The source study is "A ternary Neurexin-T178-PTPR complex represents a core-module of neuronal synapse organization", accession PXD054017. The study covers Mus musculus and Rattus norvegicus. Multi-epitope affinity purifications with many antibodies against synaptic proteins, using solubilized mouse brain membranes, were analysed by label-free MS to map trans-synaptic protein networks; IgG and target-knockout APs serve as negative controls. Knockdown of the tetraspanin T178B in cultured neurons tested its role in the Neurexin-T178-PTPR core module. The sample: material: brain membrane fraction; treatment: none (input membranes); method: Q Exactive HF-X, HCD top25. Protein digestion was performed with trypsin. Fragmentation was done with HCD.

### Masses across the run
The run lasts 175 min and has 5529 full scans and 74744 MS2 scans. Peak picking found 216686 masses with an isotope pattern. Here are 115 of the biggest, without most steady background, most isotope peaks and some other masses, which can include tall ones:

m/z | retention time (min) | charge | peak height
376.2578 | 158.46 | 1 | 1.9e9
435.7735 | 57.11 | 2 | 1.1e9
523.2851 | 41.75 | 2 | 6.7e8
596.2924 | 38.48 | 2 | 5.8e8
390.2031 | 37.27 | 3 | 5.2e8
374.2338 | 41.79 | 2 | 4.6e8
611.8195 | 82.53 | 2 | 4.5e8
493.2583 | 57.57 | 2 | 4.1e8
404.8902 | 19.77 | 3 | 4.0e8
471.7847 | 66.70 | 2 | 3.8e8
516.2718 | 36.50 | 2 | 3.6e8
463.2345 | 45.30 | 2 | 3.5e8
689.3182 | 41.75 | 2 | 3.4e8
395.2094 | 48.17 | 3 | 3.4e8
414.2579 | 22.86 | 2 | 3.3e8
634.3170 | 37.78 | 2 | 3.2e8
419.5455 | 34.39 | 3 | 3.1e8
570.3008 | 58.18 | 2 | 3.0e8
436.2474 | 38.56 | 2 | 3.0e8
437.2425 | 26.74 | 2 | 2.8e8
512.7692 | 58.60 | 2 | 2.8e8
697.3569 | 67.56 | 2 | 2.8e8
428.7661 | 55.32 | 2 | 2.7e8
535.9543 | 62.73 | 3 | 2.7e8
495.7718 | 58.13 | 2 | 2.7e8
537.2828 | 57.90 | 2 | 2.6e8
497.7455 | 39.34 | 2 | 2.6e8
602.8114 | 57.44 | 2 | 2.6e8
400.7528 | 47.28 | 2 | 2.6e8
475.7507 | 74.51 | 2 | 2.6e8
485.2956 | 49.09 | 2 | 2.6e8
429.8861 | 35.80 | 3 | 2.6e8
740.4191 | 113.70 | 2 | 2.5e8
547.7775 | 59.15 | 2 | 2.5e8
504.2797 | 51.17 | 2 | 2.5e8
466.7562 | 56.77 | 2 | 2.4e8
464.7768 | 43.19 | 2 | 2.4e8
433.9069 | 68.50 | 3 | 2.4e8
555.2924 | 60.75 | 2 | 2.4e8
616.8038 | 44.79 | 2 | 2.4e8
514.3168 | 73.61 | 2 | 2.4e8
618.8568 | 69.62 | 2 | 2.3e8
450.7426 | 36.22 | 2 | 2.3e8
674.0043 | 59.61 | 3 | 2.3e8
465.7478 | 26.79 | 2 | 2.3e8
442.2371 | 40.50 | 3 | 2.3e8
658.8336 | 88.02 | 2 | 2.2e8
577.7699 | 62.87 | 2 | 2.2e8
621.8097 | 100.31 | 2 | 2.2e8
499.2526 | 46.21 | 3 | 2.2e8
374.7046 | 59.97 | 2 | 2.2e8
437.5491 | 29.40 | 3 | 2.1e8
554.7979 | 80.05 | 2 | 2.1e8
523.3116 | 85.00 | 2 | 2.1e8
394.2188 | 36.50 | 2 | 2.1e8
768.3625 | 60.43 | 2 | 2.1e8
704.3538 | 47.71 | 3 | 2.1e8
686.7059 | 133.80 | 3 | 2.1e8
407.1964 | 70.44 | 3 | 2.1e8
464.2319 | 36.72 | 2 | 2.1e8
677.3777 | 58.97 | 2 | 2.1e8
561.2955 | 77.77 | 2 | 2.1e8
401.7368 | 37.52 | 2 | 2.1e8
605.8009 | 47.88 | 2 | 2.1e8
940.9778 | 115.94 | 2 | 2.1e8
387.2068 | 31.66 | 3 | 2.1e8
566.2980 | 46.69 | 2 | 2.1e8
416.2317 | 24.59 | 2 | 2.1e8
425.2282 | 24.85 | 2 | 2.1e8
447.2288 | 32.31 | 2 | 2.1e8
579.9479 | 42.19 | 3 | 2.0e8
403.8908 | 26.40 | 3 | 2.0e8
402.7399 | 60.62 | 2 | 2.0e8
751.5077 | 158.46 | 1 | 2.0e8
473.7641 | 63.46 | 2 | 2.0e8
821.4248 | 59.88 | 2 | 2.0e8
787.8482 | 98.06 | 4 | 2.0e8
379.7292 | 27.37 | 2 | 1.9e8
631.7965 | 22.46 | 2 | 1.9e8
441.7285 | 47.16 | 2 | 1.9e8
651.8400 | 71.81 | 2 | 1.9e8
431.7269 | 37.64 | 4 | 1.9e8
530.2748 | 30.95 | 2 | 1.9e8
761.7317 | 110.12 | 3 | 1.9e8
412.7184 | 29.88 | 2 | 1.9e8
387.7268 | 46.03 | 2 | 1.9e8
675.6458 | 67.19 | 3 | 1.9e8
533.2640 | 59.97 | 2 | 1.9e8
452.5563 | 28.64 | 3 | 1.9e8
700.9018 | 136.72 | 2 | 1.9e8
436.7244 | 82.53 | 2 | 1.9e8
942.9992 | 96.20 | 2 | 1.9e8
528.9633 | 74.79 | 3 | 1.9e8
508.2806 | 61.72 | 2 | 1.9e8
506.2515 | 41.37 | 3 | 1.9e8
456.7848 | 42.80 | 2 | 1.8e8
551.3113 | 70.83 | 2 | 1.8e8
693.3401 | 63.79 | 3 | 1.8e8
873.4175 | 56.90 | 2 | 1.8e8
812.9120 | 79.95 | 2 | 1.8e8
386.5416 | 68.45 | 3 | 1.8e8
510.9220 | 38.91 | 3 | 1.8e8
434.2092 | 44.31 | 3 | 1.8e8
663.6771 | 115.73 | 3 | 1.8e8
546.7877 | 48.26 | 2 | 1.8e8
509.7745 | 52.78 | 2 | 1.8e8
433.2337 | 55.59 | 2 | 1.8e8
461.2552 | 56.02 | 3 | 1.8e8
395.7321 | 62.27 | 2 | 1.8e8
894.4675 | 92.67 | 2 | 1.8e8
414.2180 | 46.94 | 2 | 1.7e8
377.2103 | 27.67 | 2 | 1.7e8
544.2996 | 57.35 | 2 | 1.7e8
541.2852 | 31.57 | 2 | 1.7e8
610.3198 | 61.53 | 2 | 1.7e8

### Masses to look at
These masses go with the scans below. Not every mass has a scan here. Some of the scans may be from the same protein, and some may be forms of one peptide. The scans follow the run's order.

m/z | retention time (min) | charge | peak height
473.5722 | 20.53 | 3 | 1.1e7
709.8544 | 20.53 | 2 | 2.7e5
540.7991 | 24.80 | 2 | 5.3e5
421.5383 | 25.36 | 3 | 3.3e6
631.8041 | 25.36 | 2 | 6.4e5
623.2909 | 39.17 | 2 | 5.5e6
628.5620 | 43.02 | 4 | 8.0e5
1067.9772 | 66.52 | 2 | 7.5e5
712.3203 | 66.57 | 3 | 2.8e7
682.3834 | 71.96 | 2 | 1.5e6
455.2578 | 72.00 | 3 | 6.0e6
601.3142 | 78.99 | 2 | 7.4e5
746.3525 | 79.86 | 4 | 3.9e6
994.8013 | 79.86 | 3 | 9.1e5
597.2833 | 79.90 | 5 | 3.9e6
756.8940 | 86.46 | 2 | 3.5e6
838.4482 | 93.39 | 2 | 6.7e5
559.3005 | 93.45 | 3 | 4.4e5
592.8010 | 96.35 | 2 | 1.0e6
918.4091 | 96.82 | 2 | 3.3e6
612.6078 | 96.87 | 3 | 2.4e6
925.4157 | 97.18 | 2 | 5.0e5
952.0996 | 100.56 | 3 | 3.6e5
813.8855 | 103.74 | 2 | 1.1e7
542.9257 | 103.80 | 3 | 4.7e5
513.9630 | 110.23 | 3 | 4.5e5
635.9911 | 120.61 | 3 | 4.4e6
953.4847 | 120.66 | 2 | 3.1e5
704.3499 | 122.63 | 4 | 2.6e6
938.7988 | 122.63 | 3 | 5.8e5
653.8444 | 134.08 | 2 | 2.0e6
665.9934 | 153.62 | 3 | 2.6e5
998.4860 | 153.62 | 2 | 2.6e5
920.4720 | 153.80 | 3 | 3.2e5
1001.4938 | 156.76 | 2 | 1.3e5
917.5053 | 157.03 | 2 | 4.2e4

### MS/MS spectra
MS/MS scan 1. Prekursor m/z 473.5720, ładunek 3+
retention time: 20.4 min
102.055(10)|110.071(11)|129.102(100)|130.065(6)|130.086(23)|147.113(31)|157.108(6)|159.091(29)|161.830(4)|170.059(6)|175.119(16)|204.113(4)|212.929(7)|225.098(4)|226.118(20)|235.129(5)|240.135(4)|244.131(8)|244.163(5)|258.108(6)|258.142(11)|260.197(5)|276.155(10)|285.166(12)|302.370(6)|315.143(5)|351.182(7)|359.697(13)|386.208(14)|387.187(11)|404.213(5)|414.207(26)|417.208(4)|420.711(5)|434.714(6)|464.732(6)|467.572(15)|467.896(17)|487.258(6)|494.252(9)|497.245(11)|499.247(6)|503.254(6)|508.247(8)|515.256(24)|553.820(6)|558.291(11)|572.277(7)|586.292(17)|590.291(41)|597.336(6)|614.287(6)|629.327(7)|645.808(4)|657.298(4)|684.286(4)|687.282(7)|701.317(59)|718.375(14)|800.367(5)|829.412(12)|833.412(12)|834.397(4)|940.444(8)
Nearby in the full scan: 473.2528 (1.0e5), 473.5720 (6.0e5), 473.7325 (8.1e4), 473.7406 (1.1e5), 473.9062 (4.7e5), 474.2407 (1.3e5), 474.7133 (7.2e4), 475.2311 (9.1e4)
Proposed peptide: RQETADKWQEK - almost certain
Source protein: Spectrin beta chain (Sptbn2, Q68FG2)
Identified fragments:
147.113: y1
276.155: y2
404.213: y3
590.291: y4
359.697: y5^2+
833.412: y6
417.208: y6^2+
503.254: y8^2+
285.166: b2
414.207: b3
515.256: b4
586.292: b5
701.317: b6
829.412: b7
508.247: b8^2+
572.277: b9^2+
129.102: y1-H2O
130.086: y1-NH3
258.142: y2-H2O
130.065: y2-NH3^2+
387.187: y3-NH3
351.182: y5-NH3^2+
494.252: y8-H2O^2+
497.245: b4-H2O
684.286: b6-NH3
499.247: b8-H2O^2+
386.208: a3
487.258: a4
558.291: a5
467.572: precursor-H2O^3+
467.896: precursor-NH3^3+
244.131: internal DK
258.108: internal QE
315.143: internal WQ
102.055: imm(E)
159.091: imm(W)

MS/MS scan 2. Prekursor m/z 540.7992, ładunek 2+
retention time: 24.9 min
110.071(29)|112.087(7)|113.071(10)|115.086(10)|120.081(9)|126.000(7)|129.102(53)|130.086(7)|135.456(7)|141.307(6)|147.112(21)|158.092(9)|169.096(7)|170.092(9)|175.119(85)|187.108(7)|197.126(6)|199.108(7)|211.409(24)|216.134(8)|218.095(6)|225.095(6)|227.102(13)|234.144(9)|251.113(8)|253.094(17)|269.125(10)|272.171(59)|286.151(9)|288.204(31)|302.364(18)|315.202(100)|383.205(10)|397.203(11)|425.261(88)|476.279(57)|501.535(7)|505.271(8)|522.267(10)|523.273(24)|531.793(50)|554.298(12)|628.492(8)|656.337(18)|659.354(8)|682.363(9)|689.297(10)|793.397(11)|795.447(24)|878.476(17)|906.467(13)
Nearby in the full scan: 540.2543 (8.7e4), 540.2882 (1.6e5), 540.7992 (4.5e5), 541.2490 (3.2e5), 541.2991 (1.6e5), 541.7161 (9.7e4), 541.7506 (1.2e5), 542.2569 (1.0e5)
Proposed peptide: ERLQEHLR - almost certain
Source protein: Spectrin beta chain (Sptbn2, Q68FG2)
Identified fragments:
175.119: y1
288.204: y2
425.261: y3
554.298: y4
682.363: y5
795.447: y6
476.279: y7^2+
286.151: b2
656.337: b5
793.397: b6
397.203: b6^2+
906.467: b7
158.092: y1-NH3
269.125: b2-NH3
878.476: a7
531.793: precursor-H2O^2+
110.071: imm(H)
112.087: imm(R-NH3)

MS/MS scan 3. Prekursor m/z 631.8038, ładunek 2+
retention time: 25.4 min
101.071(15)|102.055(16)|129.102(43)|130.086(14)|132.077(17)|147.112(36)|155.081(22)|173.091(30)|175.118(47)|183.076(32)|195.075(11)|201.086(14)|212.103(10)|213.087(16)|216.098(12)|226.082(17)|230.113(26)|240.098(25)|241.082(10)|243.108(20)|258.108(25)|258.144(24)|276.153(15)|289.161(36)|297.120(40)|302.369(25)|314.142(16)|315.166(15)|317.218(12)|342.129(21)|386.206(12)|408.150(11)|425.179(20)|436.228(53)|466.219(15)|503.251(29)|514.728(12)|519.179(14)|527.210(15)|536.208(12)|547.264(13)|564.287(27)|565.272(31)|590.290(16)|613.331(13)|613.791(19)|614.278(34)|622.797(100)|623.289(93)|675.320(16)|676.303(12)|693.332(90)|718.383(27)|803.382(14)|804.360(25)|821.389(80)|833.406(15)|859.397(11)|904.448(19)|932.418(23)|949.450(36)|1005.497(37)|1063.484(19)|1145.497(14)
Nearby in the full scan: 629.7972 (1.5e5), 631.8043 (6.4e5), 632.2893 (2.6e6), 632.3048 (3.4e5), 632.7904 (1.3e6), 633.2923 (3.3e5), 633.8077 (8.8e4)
Compared with scan 1, this peptide measures about 156.10 Da lighter. Shared peaks include scan 1's y1, y2, y4, y6 and y8^2+. Shifted by that mass: scan 1's b3 to 258.108 (b2 here).
Proposed peptide: QETADKWQEK - almost certain
Source protein: Spectrin beta chain (Sptbn2, Q68FG2)
Identified fragments:
147.112: y1
276.153: y2
590.290: y4
718.383: y5
833.406: y6
904.448: y7
1005.497: y8
503.251: y8^2+
258.108: b2
859.397: b7
129.102: y1-H2O
130.086: y1-NH3
258.144: y2-H2O
386.206: y3-H2O
240.098: b2-H2O
241.082: b2-NH3
342.129: b3-NH3
527.210: b5-H2O
101.071: a1
230.113: a2
622.797: precursor-H2O^2+
623.289: precursor-NH3^2+
315.166: internal ADK
102.055: imm(E)

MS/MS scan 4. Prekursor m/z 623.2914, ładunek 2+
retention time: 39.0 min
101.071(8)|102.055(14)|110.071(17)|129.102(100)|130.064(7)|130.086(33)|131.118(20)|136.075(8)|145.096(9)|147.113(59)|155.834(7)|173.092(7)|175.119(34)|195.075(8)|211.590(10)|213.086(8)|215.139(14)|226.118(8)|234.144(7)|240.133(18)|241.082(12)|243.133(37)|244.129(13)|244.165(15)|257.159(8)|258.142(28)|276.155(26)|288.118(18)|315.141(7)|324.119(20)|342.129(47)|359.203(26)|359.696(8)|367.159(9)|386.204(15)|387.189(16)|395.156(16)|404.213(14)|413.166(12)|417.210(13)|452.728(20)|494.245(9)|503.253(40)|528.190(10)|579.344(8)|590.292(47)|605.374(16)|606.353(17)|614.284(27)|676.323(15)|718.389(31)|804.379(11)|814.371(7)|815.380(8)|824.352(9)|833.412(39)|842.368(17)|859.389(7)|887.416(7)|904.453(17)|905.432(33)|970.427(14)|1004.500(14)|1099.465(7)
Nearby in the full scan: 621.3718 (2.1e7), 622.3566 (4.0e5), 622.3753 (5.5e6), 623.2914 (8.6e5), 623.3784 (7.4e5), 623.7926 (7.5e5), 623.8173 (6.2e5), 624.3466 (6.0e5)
Against scan 3, this peptide measures about 17.02 Da lighter. Recurring here: that scan's y1, y2, y4, y5, y6, y7 and y8^2+. Shifted by that mass: scan 3's b2 to 241.082, b7 to 842.368.
Proposed peptide: (pyro)-QETADKWQEK - almost certain
Source protein: Spectrin beta chain (Sptbn2, Q68FG2)
Identified fragments:
147.113: y1
276.155: y2
404.213: y3
590.292: y4
718.389: y5
359.696: y5^2+
833.412: y6
417.210: y6^2+
904.453: y7
452.728: y7^2+
503.253: y8^2+
241.082: b2
342.129: b3
413.166: b4
528.190: b5
842.368: b7
970.427: b8
1099.465: b9
129.102: y1-H2O
130.086: y1-NH3
258.142: y2-H2O
386.204: y3-H2O
387.189: y3-NH3
887.416: y7-NH3
494.245: y8-H2O^2+
324.119: b3-H2O
395.156: b4-H2O
824.352: b7-H2O
213.086: a2
814.371: a7
614.284: precursor-H2O^2+
145.096: internal TA-CO
173.092: internal TA
244.129: internal DK
288.118: internal TAD
315.141: internal WQ
101.071: imm(Q)
102.055: imm(E)

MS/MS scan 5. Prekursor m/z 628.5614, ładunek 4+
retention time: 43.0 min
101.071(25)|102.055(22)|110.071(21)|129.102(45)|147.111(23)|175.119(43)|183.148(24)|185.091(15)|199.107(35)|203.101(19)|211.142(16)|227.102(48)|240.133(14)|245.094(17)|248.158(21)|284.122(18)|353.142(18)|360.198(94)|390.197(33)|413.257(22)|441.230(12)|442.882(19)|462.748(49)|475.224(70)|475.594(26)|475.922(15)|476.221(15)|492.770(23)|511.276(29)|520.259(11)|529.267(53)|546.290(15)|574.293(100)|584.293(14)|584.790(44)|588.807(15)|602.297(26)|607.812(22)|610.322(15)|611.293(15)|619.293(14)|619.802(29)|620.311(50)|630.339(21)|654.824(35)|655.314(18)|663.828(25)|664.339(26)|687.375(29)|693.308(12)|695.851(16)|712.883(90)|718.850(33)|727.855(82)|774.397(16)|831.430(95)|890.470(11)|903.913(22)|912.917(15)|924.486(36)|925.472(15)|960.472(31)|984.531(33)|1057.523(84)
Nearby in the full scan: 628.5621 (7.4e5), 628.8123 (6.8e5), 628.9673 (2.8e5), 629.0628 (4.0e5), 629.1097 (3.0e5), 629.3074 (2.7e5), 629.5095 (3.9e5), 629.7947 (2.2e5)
Proposed peptide: RKQPPTSEPM(ox)ASQPEGSLVDGQR - almost certain
Source protein: Spectrin beta chain (Sptbn2, Q68FG2)
Identified fragments:
175.119: y1
360.198: y3
475.224: y4
574.293: y5
687.375: y6
831.430: y8
960.472: y9
1057.523: y10
529.267: y10^2+
413.257: b3
924.486: b8
462.748: b8^2+
511.276: b9^2+
584.790: b10^2+
390.197: b10^3+
620.311: b11^2+
663.828: b12^2+
442.882: b12^3+
727.855: b13^2+
912.917: b17^2+
520.259: y10-H2O^2+
584.293: y11-H2O^2+
654.824: b12-H2O^2+
655.314: b12-NH3^2+
718.850: b13-H2O^2+
903.913: b17-H2O^2+
199.107: internal PT
227.102: internal EP
245.094: internal PM(ox)
284.122: internal PEG
101.071: imm(Q)
102.055: imm(E)
476.221: y4 13C
664.339: b12^2+ 13C

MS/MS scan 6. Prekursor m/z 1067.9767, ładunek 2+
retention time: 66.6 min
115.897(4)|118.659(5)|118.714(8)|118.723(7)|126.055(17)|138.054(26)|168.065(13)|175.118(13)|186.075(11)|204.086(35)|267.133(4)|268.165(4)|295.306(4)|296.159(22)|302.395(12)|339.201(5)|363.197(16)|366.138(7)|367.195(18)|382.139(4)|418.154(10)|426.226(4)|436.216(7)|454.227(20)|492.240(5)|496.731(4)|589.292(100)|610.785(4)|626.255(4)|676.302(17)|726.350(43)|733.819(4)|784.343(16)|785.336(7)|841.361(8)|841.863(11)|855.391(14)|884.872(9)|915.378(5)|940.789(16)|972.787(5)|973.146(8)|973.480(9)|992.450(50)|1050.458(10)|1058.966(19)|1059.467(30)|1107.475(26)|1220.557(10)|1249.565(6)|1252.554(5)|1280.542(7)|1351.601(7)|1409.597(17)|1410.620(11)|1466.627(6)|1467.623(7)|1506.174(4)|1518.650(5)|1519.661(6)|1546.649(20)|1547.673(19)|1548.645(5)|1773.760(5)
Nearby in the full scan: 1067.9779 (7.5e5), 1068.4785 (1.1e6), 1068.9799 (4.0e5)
Proposed peptide: (pyro)-QLAASSQDMIDHEHPESTR - almost certain
Source protein: Spectrin beta chain (Sptbn2, Q68FG2)
Identified fragments:
175.118: y1
363.197: y3
492.240: y4
589.292: y5
726.350: y6
855.391: y7
992.450: y8
1107.475: y9
1220.557: y10
610.785: y10^2+
1351.601: y11
676.302: y11^2+
1466.627: y12
733.819: y12^2+
841.361: y14^2+
884.872: y15^2+
296.159: b3
367.195: b4
454.227: b5
784.343: b8
915.378: b9
1280.542: b12
1409.597: b13
1546.649: b14
436.216: b5-H2O
268.165: a3
339.201: a4
426.226: a5
1252.554: a12
1518.650: a14
1058.966: precursor-H2O^2+
1059.467: precursor-NH3^2+
382.139: internal DHE
418.154: internal SSQD
785.336: b8 13C
841.863: y14^2+ 13C
1410.620: b13 13C
1467.623: y12 13C
1519.661: a14 13C
1547.673: b14 13C

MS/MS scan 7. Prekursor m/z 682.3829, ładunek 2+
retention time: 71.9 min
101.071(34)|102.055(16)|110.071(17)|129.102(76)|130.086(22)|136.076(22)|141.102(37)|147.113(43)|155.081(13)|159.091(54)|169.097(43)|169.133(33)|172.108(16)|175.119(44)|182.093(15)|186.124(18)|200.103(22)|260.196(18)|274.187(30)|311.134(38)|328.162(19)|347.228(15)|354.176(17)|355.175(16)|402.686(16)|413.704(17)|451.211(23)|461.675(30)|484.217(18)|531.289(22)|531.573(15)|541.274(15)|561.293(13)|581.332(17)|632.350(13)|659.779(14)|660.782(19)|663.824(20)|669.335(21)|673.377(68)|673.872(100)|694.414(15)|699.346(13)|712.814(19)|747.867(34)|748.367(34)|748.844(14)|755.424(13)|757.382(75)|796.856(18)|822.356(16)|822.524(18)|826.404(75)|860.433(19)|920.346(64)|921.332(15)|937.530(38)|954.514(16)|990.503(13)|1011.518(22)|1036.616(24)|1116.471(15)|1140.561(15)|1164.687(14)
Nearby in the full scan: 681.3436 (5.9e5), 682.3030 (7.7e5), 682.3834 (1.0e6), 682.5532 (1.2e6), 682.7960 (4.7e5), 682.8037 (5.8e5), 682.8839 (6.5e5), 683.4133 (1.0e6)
Proposed peptide: QAQVDKLYASLK - almost certain
Source protein: Spectrin beta chain (Sptbn2, Q68FG2)
Identified fragments:
147.113: y1
260.196: y2
347.228: y3
581.332: y5
694.414: y6
822.524: y7
937.530: y8
1036.616: y9
1164.687: y10
200.103: b2
328.162: b3
129.102: y1-H2O
130.086: y1-NH3
182.093: b2-H2O
311.134: b3-NH3
101.071: a1
172.108: a2
673.377: precursor-H2O^2+
673.872: precursor-NH3^2+
136.076: imm(Y)

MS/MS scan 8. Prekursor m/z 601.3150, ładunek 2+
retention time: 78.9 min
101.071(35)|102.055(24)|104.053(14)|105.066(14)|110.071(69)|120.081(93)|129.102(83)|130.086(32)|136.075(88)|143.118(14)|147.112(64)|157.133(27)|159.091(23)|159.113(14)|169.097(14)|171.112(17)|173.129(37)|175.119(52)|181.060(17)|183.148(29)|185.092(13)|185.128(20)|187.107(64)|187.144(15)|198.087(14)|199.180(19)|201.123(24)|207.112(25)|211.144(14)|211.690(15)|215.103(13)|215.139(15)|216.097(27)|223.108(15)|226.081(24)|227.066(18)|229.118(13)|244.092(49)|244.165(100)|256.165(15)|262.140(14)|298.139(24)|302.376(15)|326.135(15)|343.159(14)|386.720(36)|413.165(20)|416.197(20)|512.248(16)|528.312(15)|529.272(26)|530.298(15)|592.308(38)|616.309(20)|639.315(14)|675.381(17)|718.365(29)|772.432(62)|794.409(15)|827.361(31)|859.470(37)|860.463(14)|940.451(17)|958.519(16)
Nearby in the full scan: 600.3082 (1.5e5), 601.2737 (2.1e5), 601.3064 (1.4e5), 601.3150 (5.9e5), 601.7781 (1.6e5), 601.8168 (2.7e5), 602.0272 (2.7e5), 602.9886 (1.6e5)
Proposed peptide: QDVSPFGNIPK - almost certain
Source protein: Glypican-5 (Gpc5, Q8CAL5)
Identified fragments:
147.112: y1
244.165: y2
528.312: y5
675.381: y6
772.432: y7
386.720: y7^2+
859.470: y8
244.092: b2
343.159: b3
129.102: y1-H2O
130.086: y1-NH3
226.081: b2-H2O
227.066: b2-NH3
326.135: b3-NH3
413.165: b4-NH3
827.361: b8-H2O
940.451: b9-H2O
101.071: a1
216.097: a2
592.308: precursor-H2O^2+
159.113: internal VS-CO
169.097: internal VS-H2O
183.148: internal IP-CO
185.092: internal SP
187.107: internal VS
211.144: internal IP
215.103: internal DV
416.197: internal PFGN
529.272: internal PFGNI
120.081: imm(F)
860.463: y8 13C

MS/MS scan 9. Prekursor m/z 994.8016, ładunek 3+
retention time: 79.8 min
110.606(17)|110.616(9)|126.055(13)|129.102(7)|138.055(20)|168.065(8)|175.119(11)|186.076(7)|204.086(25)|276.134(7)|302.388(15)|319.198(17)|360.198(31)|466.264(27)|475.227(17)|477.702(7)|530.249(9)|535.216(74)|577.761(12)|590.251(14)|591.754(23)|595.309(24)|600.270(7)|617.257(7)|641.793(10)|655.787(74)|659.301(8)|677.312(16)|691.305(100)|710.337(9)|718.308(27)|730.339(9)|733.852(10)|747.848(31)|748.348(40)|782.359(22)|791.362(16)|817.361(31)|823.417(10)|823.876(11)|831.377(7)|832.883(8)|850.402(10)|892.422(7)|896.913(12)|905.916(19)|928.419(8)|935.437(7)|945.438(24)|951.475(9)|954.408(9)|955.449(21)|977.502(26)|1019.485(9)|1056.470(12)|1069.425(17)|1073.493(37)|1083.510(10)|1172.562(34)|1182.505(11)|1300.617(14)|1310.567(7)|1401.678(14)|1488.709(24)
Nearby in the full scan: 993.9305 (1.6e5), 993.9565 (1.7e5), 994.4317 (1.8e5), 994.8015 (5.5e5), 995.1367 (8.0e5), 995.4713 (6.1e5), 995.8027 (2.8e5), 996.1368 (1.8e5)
Proposed peptide: RHC(cam)AYEHDIQALSTQVQQVQDDGQR - almost certain
Source protein: Spectrin beta chain (Sptbn2, Q68FG2)
Identified fragments:
175.119: y1
360.198: y3
475.227: y4
590.251: y5
718.308: y6
945.438: y8
1073.493: y9
1172.562: y10
1300.617: y11
1401.678: y12
1488.709: y13
954.408: b7
477.702: b7^2+
1069.425: b8
535.216: b8^2+
1182.505: b9
591.754: b9^2+
1310.567: b10
655.787: b10^2+
691.305: b11^2+
747.848: b12^2+
791.362: b13^2+
905.916: b15^2+
955.449: b16^2+
1019.485: b17^2+
1083.510: b18^2+
928.419: y8-NH3
1056.470: y9-NH3
892.422: y16-NH3^2+
782.359: b13-H2O^2+
832.883: b14-H2O^2+
896.913: b15-H2O^2+
748.348: b12^2+ 13C

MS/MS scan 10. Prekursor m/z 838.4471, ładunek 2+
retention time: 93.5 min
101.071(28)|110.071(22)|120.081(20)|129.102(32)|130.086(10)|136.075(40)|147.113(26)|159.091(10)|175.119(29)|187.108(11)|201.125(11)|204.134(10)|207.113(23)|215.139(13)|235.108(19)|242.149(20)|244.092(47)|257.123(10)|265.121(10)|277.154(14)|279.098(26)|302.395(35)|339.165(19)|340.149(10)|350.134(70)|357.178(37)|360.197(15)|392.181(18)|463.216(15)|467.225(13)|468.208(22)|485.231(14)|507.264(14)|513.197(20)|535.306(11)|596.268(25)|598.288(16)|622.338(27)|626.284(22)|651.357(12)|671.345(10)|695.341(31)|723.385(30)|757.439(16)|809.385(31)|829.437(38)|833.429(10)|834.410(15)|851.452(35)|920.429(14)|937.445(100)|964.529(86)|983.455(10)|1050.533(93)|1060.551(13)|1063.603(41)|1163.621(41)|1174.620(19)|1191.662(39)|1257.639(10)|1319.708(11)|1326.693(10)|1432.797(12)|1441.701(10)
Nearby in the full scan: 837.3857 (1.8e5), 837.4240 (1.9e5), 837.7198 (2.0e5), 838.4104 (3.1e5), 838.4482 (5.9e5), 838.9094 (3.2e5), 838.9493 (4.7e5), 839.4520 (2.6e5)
Proposed peptide: QDLQQVLQTSSSTLK - almost certain
Source protein: Glypican-5 (Gpc5, Q8CAL5)
Identified fragments:
147.113: y1
535.306: y5
622.338: y6
723.385: y7
851.452: y8
964.529: y9
1063.603: y10
1191.662: y11
1319.708: y12
1432.797: y13
244.092: b2
357.178: b3
485.231: b4
129.102: y1-H2O
130.086: y1-NH3
833.429: y8-H2O
834.410: y8-NH3
1174.620: y11-NH3
651.357: y12-H2O^2+
339.165: b3-H2O
340.149: b3-NH3
467.225: b4-H2O
468.208: b4-NH3
596.268: b5-NH3
695.341: b6-NH3
101.071: a1
829.437: precursor-H2O^2+
215.139: internal TL
242.149: internal LQ
257.123: internal QQ
Looks chimeric with: AYDYLIQNTSFANR, 2+, precursor 838.41. Ions: y1 175.119, b2 235.108, b3 350.134, y3 360.197, y4 507.264, b4 513.197, b5 626.284, y7 809.385, y8 937.445, y9 1050.533, y10 1163.621, y11 1326.693, y12 1441.701

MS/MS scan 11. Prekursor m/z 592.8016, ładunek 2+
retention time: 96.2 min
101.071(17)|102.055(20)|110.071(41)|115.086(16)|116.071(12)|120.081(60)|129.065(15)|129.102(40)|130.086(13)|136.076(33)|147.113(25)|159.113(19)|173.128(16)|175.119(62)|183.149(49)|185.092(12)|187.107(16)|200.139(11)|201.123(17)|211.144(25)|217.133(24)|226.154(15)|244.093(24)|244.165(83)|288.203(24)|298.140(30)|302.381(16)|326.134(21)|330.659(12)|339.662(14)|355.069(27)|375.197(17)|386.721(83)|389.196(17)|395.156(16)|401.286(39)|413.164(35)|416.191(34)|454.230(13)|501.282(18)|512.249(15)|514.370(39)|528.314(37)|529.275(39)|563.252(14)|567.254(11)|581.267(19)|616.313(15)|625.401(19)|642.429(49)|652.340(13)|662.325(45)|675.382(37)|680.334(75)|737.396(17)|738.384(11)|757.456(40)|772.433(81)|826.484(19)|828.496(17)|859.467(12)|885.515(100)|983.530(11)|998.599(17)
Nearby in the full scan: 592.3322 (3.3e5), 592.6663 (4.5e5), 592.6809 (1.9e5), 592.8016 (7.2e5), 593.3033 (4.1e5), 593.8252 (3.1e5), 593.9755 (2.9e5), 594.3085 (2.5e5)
Compared with scan 8, this peptide measures about 17.03 Da lighter. Shared peaks include that scan's y1, y2, y5, y6, y7, y7^2+ and y8. Moved by the same mass: that scan's b3 to 326.134.
Proposed peptide: (pyro)-QDVSPFGNIPK - almost certain
Source protein: Glypican-5 (Gpc5, Q8CAL5)
Identified fragments:
147.113: y1
244.165: y2
528.314: y5
675.382: y6
772.433: y7
386.721: y7^2+
859.467: y8
326.134: b3
413.164: b4
129.102: y1-H2O
130.086: y1-NH3
226.154: y2-H2O
395.156: b4-H2O
298.140: a3
416.191: internal PFGN
529.275: internal PFGNI
101.071: imm(Q)
120.081: imm(F)
Looks chimeric with: LDGHGTVPLGADQILLR, 3+, precursor 592.33. Ions: y1 175.119, y2 288.203, y3 401.286, y4 514.370, b6 581.267, y5 642.429, b7 680.334, y6 757.456, y7 828.496, y8 885.515, y9 998.599

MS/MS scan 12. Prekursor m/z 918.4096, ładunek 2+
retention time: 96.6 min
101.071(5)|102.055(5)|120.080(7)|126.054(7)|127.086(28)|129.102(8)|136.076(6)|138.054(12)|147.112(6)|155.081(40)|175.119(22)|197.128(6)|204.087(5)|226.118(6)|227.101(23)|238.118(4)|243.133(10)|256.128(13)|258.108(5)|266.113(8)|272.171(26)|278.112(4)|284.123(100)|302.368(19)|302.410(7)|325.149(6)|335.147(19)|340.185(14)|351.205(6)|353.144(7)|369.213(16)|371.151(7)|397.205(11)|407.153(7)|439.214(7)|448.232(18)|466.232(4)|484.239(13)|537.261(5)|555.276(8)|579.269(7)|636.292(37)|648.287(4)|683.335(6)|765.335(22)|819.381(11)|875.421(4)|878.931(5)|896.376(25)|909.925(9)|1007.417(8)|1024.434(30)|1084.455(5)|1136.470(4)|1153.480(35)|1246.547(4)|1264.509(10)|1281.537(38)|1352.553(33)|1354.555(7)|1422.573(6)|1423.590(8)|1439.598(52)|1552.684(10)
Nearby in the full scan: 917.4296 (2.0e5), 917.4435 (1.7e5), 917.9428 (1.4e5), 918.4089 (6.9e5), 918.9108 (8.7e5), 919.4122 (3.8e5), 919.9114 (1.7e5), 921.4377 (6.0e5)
Proposed peptide: GPELSAQEQMEGMLC(cam)R - almost certain
Source protein: Spectrin beta chain (Sptbn2, Q68FG2)
Identified fragments:
175.119: y1
335.147: y2
448.232: y3
579.269: y4
636.292: y5
765.335: y6
896.376: y7
1024.434: y8
1153.480: y9
1281.537: y10
1439.598: y12
1552.684: y13
155.081: b2
284.123: b3
397.205: b4
484.239: b5
555.276: b6
683.335: b7
1007.417: y8-NH3
1264.509: y10-NH3
1422.573: y12-NH3
266.113: b3-H2O
466.232: b5-H2O
537.261: b6-H2O
127.086: a2
256.128: a3
369.213: a4
227.101: internal PE
243.133: internal EL
258.108: internal QE
340.185: internal PEL
101.071: imm(Q)
102.055: imm(E)
1423.590: y12-NH3 13C

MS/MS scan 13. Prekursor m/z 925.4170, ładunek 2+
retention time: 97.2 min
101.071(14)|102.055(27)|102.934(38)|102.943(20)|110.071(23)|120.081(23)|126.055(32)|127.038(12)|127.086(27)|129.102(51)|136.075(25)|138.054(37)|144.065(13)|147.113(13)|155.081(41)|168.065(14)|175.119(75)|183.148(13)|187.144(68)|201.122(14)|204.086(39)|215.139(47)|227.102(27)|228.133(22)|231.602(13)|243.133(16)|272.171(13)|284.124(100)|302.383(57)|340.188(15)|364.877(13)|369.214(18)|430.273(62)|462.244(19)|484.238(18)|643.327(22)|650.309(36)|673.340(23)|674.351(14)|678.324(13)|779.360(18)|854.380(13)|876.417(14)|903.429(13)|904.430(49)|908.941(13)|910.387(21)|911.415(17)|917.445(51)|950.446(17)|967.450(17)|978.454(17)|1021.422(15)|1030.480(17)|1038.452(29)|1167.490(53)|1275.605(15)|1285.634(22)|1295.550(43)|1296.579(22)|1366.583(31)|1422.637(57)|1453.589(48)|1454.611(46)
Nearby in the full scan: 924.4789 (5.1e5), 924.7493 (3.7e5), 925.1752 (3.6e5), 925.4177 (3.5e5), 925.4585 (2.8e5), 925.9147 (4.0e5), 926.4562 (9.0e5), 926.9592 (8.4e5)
Relative to scan 12, this peptide measures about 14.01 Da heavier. Shared peaks include that scan's b2, b3, b5 and y1. Shifted by that mass: scan 12's y3 to 462.244, y5 to 650.309, y6 to 779.360, y7 to 910.387, y8 to 1038.452.
Proposed peptide: GPELSAQEQMEGMLC(pam)R - more likely than not
Source protein: Spectrin beta chain (Sptbn2, Q68FG2), if the peptide is right
Identified fragments:
175.119: y1
462.244: y3
650.309: y5
779.360: y6
910.387: y7
1038.452: y8
1167.490: y9
1295.550: y10
1366.583: y11
1453.589: y12
155.081: b2
284.124: b3
484.238: b5
1021.422: y8-NH3
127.086: a2
340.188: internal PEL
101.071: imm(Q)
102.055: imm(E)
1454.611: y12 13C

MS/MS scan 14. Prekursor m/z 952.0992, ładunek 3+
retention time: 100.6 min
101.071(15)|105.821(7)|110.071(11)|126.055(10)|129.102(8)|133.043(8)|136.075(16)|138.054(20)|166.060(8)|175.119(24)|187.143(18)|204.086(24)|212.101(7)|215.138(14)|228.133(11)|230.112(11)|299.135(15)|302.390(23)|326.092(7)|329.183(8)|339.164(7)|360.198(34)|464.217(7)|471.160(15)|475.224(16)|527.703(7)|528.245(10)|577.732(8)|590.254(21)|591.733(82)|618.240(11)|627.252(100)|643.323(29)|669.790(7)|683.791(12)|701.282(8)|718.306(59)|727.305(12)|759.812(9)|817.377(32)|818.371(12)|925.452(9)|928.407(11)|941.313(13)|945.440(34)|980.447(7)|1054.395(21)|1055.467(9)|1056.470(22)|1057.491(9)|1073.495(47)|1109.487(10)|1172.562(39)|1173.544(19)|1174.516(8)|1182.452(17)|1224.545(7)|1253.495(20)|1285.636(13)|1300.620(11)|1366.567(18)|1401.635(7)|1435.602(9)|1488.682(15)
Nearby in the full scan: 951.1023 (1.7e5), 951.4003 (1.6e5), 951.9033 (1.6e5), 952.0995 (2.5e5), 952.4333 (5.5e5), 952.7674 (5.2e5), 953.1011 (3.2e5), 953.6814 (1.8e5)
Against scan 9, this peptide measures about 128.11 Da lighter. The peaks in common include scan 9's y4, y5, y6, y8, y9, y10, y11 and y13. Moved by the same mass, divided by the ion's charge: scan 9's b8 to 941.313 (b7 here), b8^2+ to 471.160 (b7^2+ here), b9 to 1054.395 (b8 here), b9^2+ to 527.703 (b8^2+ here), b10 to 1182.452 (b9 here).
Proposed peptide: (fo)-HC(cam)AYEHDIQALSTQVQQVQDDGQR - more likely than not
Source protein: Spectrin beta chain (Sptbn2, Q68FG2), if the peptide is right
Identified fragments:
175.119: y1
360.198: y3
475.224: y4
590.254: y5
718.306: y6
817.377: y7
945.440: y8
1073.495: y9
1172.562: y10
1300.620: y11
1488.682: y13
166.060: b1
326.092: b2
941.313: b7
471.160: b7^2+
1054.395: b8
527.703: b8^2+
1182.452: b9
591.733: b9^2+
1253.495: b10
627.252: b10^2+
1366.567: b11
683.791: b11^2+
727.305: b12^2+
701.282: y6-NH3
928.407: y8-NH3
464.217: y8-H2O^2+
1055.467: y9-H2O
1056.470: y9-NH3
528.245: y9-H2O^2+
618.240: b10-H2O^2+
1435.602: b12-H2O
212.101: internal TQ-H2O
228.133: internal QV
230.112: internal TQ
329.183: internal TQV
101.071: imm(Q)
110.071: imm(H)
133.043: imm(C(cam))
136.075: imm(Y)
818.371: y7 13C
1057.491: y9-NH3 13C

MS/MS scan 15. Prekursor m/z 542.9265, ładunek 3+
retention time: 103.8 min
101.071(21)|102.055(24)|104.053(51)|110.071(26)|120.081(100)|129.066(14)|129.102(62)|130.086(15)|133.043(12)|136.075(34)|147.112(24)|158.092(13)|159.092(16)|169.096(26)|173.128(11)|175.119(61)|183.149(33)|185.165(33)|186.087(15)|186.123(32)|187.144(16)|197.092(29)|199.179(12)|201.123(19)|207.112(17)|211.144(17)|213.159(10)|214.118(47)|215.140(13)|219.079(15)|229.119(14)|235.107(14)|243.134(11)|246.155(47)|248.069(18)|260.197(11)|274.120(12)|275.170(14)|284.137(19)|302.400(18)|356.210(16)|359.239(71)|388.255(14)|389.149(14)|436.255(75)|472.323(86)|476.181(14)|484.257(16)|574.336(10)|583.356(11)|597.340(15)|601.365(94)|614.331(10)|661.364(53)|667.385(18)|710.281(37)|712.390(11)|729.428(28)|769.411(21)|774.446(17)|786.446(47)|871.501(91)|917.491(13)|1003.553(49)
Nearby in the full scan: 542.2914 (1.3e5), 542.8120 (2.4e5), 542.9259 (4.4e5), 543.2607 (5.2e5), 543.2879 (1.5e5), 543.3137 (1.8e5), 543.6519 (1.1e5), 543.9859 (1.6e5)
Proposed peptide: FSSC(cam)IDMGQELLAR - almost certain
Source protein: Spectrin beta chain (Sptbn2, Q68FG2)
Identified fragments:
175.119: y1
246.155: y2
359.239: y3
472.323: y4
601.365: y5
729.428: y6
786.446: y7
917.491: y8
235.107: b2
710.281: b6
158.092: y1-NH3
583.356: y5-H2O
712.390: y6-NH3
356.210: y6-H2O^2+
769.411: y7-NH3
207.112: a2
186.087: internal GQ
201.123: internal ID-CO
215.140: internal EL-CO
229.119: internal ID
243.134: internal EL
248.069: internal SC(cam)
274.120: internal C(cam)I
389.149: internal C(cam)ID
476.181: internal SC(cam)ID
101.071: imm(Q)
102.055: imm(E)
104.053: imm(M)
120.081: imm(F)
133.043: imm(C(cam))

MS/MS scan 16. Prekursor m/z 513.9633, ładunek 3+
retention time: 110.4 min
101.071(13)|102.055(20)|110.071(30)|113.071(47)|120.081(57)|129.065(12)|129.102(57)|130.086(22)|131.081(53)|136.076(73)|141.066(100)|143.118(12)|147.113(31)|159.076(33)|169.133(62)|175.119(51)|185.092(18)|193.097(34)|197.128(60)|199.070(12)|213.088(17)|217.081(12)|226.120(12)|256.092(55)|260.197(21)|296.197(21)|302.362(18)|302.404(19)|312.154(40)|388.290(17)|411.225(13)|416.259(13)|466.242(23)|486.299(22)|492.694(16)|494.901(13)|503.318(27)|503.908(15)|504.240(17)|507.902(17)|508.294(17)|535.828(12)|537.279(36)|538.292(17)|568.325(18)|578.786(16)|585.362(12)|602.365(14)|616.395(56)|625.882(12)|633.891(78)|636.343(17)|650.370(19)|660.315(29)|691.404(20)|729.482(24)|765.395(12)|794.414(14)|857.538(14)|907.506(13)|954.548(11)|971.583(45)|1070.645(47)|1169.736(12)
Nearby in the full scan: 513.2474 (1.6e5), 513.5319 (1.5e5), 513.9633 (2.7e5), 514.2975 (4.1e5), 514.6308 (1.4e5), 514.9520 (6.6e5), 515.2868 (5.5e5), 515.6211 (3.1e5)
Proposed peptide: GTDPVVNQIIDKLK - almost certain
Source protein: Glypican-5 (Gpc5, Q8CAL5)
Identified fragments:
147.113: y1
260.197: y2
388.290: y3
503.318: y4
616.395: y5
729.482: y6
857.538: y7
971.583: y8
486.299: y8^2+
1070.645: y9
535.828: y9^2+
1169.736: y10
585.362: y10^2+
633.891: y11^2+
691.404: y12^2+
159.076: b2
129.102: y1-H2O
130.086: y1-NH3
954.548: y8-NH3
141.066: b2-H2O
256.092: b3-H2O
131.081: a2
508.294: precursor-NH3^3+
169.133: internal PV-CO
185.092: internal DP-CO
197.128: internal PV
199.070: internal TD-H2O
213.088: internal DP
217.081: internal TD
296.197: internal PVV
312.154: internal DPV
411.225: internal DPVV
538.292: internal PVVNQ
101.071: imm(Q)
Looks chimeric with: LGFHLPLEVAYQR, 3+, precursor 514.95. Ions: y1 175.119, y3 466.242, y4 537.279, b5 568.325, y5 636.343, y6 765.395, b8 907.506

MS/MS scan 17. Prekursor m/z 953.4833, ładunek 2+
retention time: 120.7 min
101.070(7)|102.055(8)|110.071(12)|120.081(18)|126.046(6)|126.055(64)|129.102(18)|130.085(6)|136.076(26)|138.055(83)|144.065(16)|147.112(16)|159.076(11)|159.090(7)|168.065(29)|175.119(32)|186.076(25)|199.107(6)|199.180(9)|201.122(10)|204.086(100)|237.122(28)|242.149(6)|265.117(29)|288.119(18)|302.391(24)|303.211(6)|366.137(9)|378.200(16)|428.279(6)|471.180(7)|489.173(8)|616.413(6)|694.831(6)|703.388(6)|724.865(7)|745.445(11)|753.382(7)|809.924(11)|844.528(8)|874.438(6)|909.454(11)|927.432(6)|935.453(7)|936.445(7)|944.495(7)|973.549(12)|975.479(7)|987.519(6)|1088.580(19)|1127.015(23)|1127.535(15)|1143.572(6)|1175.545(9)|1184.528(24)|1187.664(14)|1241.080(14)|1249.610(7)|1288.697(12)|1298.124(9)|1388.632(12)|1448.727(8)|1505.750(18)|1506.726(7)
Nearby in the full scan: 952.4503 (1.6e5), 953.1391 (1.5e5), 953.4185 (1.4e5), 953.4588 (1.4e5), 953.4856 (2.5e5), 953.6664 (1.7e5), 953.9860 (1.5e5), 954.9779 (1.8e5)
Proposed peptide: SAELGC(cam)TVDEVESLIKR - almost certain
Source protein: Spectrin beta chain (Sptbn2, Q68FG2)
Identified fragments:
175.119: y1
303.211: y2
616.413: y5
745.445: y6
844.528: y7
973.549: y8
1088.580: y9
1187.664: y10
1288.697: y11
1448.727: y12
724.865: y12^2+
1505.750: y13
753.382: y13^2+
809.924: y14^2+
874.438: y15^2+
159.076: b2
288.119: b3
944.495: precursor-H2O^2+
102.055: imm(E)

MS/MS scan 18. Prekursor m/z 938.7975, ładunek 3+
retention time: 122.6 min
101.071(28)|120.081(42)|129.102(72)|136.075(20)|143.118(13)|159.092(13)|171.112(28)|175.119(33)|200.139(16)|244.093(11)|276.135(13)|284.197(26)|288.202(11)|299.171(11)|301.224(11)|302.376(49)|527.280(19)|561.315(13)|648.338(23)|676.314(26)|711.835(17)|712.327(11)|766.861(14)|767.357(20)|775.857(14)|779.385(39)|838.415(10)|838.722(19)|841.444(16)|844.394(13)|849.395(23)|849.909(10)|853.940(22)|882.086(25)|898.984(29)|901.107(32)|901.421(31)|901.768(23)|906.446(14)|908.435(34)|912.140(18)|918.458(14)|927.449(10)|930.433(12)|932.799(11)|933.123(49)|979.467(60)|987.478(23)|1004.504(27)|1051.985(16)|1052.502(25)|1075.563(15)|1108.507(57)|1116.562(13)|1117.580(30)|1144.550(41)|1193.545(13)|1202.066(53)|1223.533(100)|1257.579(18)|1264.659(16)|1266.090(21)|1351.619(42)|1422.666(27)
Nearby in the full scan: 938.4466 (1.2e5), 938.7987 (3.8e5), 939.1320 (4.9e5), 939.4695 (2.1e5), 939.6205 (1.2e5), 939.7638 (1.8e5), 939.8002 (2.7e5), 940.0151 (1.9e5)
Proposed peptide: LGLQDGKEYLFQAKDEAEMSSWLR - almost certain
Source protein: Spectrin beta chain (Sptbn2, Q68FG2)
Identified fragments:
175.119: y1
288.202: y2
561.315: y4
648.338: y5
779.385: y6
908.435: y7
979.467: y8
1108.507: y9
1223.533: y10
1351.619: y11
676.314: y11^2+
1422.666: y12
711.835: y12^2+
775.857: y13^2+
849.395: y14^2+
987.478: y16^2+
1051.985: y17^2+
1144.550: y19^2+
1202.066: y20^2+
1266.090: y21^2+
844.394: y21^3+
882.086: y22^3+
901.107: y23^3+
171.112: b2
284.197: b3
527.280: b5
841.444: b8
1004.504: b9
1117.580: b10
1264.659: b11
853.940: b15^2+
918.458: b16^2+
766.861: y13-H2O^2+
767.357: y13-NH3^2+
1193.545: y20-NH3^2+
1257.579: y21-NH3^2+
143.118: a2
932.799: precursor-H2O^3+
933.123: precursor-NH3^3+
200.139: internal AK
244.093: internal QD
276.135: internal FQ
299.171: internal GLQ
101.071: imm(Q)
120.081: imm(F)
136.075: imm(Y)
159.092: imm(W)
712.327: y12^2+ 13C
849.909: y14^2+ 13C
1052.502: y17^2+ 13C

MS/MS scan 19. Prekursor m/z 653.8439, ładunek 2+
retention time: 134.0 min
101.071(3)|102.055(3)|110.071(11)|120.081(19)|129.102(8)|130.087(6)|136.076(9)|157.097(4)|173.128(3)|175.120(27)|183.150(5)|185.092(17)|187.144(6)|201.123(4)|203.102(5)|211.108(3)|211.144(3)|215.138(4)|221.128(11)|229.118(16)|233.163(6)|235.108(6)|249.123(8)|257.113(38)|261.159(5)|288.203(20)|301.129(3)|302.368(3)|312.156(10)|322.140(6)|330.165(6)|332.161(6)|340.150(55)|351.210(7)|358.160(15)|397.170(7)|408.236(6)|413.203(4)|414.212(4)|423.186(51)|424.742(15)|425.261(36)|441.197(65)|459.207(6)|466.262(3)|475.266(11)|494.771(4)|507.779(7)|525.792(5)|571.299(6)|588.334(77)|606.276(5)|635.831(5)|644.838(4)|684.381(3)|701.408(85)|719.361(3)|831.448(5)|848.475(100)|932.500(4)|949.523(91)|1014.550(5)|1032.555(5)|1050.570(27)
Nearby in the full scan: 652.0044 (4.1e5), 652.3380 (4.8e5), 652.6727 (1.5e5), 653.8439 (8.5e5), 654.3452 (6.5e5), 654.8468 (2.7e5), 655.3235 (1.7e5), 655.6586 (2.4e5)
Proposed peptide: unidentified

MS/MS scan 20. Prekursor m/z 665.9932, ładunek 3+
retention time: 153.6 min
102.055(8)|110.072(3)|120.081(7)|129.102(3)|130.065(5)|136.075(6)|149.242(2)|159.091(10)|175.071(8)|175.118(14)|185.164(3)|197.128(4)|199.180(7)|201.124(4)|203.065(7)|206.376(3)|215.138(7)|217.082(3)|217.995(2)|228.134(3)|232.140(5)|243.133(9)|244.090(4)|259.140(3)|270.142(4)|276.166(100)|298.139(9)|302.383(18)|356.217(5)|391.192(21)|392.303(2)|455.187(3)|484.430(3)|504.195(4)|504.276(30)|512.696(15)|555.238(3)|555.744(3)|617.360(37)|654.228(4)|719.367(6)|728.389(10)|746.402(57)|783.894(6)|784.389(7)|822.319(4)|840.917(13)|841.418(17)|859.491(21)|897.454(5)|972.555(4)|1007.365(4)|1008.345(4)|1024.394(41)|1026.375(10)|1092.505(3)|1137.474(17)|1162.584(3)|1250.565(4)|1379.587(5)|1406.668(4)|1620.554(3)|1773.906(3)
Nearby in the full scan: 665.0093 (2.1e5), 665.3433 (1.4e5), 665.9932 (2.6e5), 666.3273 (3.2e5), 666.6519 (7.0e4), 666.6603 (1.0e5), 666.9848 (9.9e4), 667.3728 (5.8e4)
Proposed peptide: DSLNEAWADLLELLDTR, carrying a sodium ion in place of a proton (+21.982 Da) at an undetermined site - highly likely
Source protein: Spectrin beta chain (Sptbn2, Q68FG2)
Identified fragments:
175.118: y1
276.166: y2
391.192: y3
504.276: y4
617.360: y5
746.402: y6
859.491: y7
719.367: y12^2+
783.894: y13^2+
840.917: y14^2+
897.454: y15^2+
203.065: b2
1024.394: b9
1137.474: b10
1250.565: b11
259.140: y2-NH3
728.389: y6-H2O
298.139: b3-H2O
1007.365: b9-NH3
175.071: a2
201.124: internal SL
215.138: internal LE-CO
217.082: internal DT
228.134: internal LN
243.133: internal LE
244.090: internal NE
356.217: internal LLE
102.055: imm(E)
159.091: imm(W)
784.389: y13^2+ 13C
841.418: y14^2+ 13C

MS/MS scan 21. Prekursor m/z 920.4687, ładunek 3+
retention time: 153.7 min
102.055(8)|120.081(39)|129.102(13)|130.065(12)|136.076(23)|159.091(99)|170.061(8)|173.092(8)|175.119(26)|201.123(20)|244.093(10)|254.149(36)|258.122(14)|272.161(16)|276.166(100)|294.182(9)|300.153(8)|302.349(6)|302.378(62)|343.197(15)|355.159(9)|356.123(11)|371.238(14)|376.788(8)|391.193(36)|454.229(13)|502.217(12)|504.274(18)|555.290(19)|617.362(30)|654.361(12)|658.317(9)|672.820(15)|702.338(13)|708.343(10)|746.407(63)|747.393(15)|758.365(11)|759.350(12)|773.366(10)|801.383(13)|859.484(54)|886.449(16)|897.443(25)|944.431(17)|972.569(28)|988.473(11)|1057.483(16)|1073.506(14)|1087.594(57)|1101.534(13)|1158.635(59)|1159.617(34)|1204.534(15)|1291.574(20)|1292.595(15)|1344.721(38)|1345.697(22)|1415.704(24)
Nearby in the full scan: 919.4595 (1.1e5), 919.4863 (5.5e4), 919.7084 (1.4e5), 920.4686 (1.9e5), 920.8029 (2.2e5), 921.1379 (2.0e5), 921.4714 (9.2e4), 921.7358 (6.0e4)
Against scan 20, the neutral mass is about 763.43 Da heavier. The peaks in common include that scan's y1, y2, y3, y4, y5, y6 and y7.
Proposed peptide: ATVAEWKDSLNEAWADLLELLDTR - almost certain
Source protein: Spectrin beta chain (Sptbn2, Q68FG2)
Identified fragments:
175.119: y1
276.166: y2
391.193: y3
504.274: y4
617.362: y5
746.407: y6
859.484: y7
972.569: y8
1087.594: y9
1158.635: y10
1344.721: y11
886.449: y15^2+
173.092: b2
272.161: b3
343.197: b4
658.317: b6
988.473: b9
672.820: b12^2+
708.343: b13^2+
801.383: b14^2+
254.149: b3-H2O
454.229: b5-H2O
201.123: internal TV
244.093: internal NE
258.122: internal AW
300.153: internal VAE
102.055: imm(E)
159.091: imm(W)

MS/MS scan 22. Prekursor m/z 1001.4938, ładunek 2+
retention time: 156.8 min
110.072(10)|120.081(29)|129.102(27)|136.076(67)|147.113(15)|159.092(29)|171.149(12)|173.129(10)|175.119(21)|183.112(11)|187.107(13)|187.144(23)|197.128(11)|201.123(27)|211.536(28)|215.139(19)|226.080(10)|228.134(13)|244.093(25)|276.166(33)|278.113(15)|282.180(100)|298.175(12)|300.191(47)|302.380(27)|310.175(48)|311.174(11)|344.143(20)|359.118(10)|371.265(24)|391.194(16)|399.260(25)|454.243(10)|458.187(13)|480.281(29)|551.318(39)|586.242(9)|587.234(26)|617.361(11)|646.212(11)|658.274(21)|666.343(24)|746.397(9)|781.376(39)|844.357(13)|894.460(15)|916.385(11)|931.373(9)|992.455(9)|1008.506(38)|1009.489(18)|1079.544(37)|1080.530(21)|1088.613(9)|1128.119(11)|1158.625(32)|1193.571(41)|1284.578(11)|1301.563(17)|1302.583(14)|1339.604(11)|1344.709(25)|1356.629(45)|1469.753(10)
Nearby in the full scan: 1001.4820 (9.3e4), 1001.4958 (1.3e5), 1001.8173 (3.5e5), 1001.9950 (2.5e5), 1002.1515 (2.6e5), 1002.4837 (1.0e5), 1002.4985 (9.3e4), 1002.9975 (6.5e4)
Against scan 20, this peptide measures about 6.02 Da heavier. The peaks in common include that scan's y1, y2, y3, y5 and y6.
Proposed peptide: (fo)-DSLNEAWADLLELLDTR - more likely than not; alternatively DS(fo)LNEAWADLLELLDTR - less likely
The site of the modification is ambiguous.
Source protein: Spectrin beta chain (Sptbn2, Q68FG2)
Identified fragments under the best match:
175.119: y1
276.166: y2
391.194: y3
617.361: y5
746.397: y6
1158.625: y10
1344.709: y11
344.143: b3
458.187: b4
587.234: b5
658.274: b6
844.357: b7
159.092: imm(W)

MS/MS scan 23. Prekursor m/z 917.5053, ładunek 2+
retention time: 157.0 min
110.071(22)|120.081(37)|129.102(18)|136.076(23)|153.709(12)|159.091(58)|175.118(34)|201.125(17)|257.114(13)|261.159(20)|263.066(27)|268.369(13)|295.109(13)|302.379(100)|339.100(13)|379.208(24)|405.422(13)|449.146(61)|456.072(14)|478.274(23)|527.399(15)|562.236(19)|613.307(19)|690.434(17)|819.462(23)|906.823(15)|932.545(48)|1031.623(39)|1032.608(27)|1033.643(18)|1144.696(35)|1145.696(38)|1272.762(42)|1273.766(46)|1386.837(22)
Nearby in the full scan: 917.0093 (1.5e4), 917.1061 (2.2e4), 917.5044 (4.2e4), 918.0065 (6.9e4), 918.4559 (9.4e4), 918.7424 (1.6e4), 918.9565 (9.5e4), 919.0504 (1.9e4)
Proposed peptide: M(ox)DWLQLVLEVLVFGR - almost certain
Source protein: Spectrin beta chain (Sptbn2, Q68FG2)
Identified fragments:
175.118: y1
379.208: y3
478.274: y4
690.434: y6
819.462: y7
932.545: y8
1031.623: y9
1144.696: y10
1272.762: y11
263.066: b2
449.146: b3
562.236: b4
120.081: imm(F)
159.091: imm(W)
1145.696: y10 13C
1273.766: y11 13C

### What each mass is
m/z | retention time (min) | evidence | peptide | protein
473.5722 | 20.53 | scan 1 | RQETADKWQEK | Sptbn2
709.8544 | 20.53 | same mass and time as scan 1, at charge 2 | RQETADKWQEK | Sptbn2
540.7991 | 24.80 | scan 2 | ERLQEHLR | Sptbn2
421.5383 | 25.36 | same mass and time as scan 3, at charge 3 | QETADKWQEK | Sptbn2
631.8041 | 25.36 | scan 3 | QETADKWQEK | Sptbn2
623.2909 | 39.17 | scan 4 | (pyro)-QETADKWQEK | Sptbn2
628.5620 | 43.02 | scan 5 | RKQPPTSEPM(ox)ASQPEGSLVDGQR | Sptbn2
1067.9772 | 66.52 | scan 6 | (pyro)-QLAASSQDMIDHEHPESTR | Sptbn2
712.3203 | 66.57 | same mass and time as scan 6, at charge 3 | (pyro)-QLAASSQDMIDHEHPESTR | Sptbn2
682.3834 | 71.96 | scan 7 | QAQVDKLYASLK | Sptbn2
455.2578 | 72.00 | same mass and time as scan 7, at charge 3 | QAQVDKLYASLK | Sptbn2
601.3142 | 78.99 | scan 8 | QDVSPFGNIPK | Gpc5
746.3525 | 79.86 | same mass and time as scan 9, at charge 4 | RHC(cam)AYEHDIQALSTQVQQVQDDGQR | Sptbn2
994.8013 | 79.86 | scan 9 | RHC(cam)AYEHDIQALSTQVQQVQDDGQR | Sptbn2
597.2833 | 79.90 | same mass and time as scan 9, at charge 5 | RHC(cam)AYEHDIQALSTQVQQVQDDGQR | Sptbn2
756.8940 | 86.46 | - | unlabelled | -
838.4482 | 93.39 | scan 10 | QDLQQVLQTSSSTLK | Gpc5
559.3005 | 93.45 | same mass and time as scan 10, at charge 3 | QDLQQVLQTSSSTLK | Gpc5
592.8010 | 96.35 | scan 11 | (pyro)-QDVSPFGNIPK | Gpc5
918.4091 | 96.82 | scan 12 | GPELSAQEQMEGMLC(cam)R | Sptbn2
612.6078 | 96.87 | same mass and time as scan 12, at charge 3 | GPELSAQEQMEGMLC(cam)R | Sptbn2
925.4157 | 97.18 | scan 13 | GPELSAQEQMEGMLC(pam)R (uncertain) | Sptbn2, if the peptide is right
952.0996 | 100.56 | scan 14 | (fo)-HC(cam)AYEHDIQALSTQVQQVQDDGQR (uncertain) | Sptbn2, if the peptide is right
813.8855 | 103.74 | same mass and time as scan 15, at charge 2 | FSSC(cam)IDMGQELLAR | Sptbn2
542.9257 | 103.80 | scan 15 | FSSC(cam)IDMGQELLAR | Sptbn2
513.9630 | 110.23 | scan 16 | GTDPVVNQIIDKLK | Gpc5
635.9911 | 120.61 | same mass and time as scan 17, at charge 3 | SAELGC(cam)TVDEVESLIKR | Sptbn2
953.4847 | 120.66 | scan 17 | SAELGC(cam)TVDEVESLIKR | Sptbn2
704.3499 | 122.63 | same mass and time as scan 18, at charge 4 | LGLQDGKEYLFQAKDEAEMSSWLR | Sptbn2
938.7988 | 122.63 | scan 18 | LGLQDGKEYLFQAKDEAEMSSWLR | Sptbn2
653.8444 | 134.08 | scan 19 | unlabelled | -
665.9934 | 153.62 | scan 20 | DSLNEAWADLLELLDTR and a sodium ion in place of a proton (+21.982 Da), position not fixed by the fragments | Sptbn2
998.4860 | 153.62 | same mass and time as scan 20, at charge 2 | DSLNEAWADLLELLDTR with a sodium ion in place of a proton (+21.982 Da) (unlocalised) | Sptbn2
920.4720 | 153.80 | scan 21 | ATVAEWKDSLNEAWADLLELLDTR | Sptbn2
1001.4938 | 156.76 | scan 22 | (fo)-DSLNEAWADLLELLDTR (site uncertain) | Sptbn2
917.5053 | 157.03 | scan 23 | M(ox)DWLQLVLEVLVFGR | Sptbn2

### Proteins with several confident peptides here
- Scans 1, 2, 3, 4, 5, 6, 7, 9, 12, 15, 17, 18, 20, 21, 22 and 23: 14 peptides of Spectrin beta chain (Sptbn2, Q68FG2). These scans cover residues 1646-1664, 1669-1680, 1688-1695, 1770-1793, 1841-1865, 1963-1976, 1995-2020, 2038-2054, 2095-2117, 2212-2227 and 2298-2321 of its 2388 residues. Scans 13 and 14 may belong here too.
- Scans 8, 10, 11 and 16: 3 peptides of Glypican-5 (Gpc5, Q8CAL5). These scans cover residues 83-97, 199-209 and 450-463 of its 572 residues.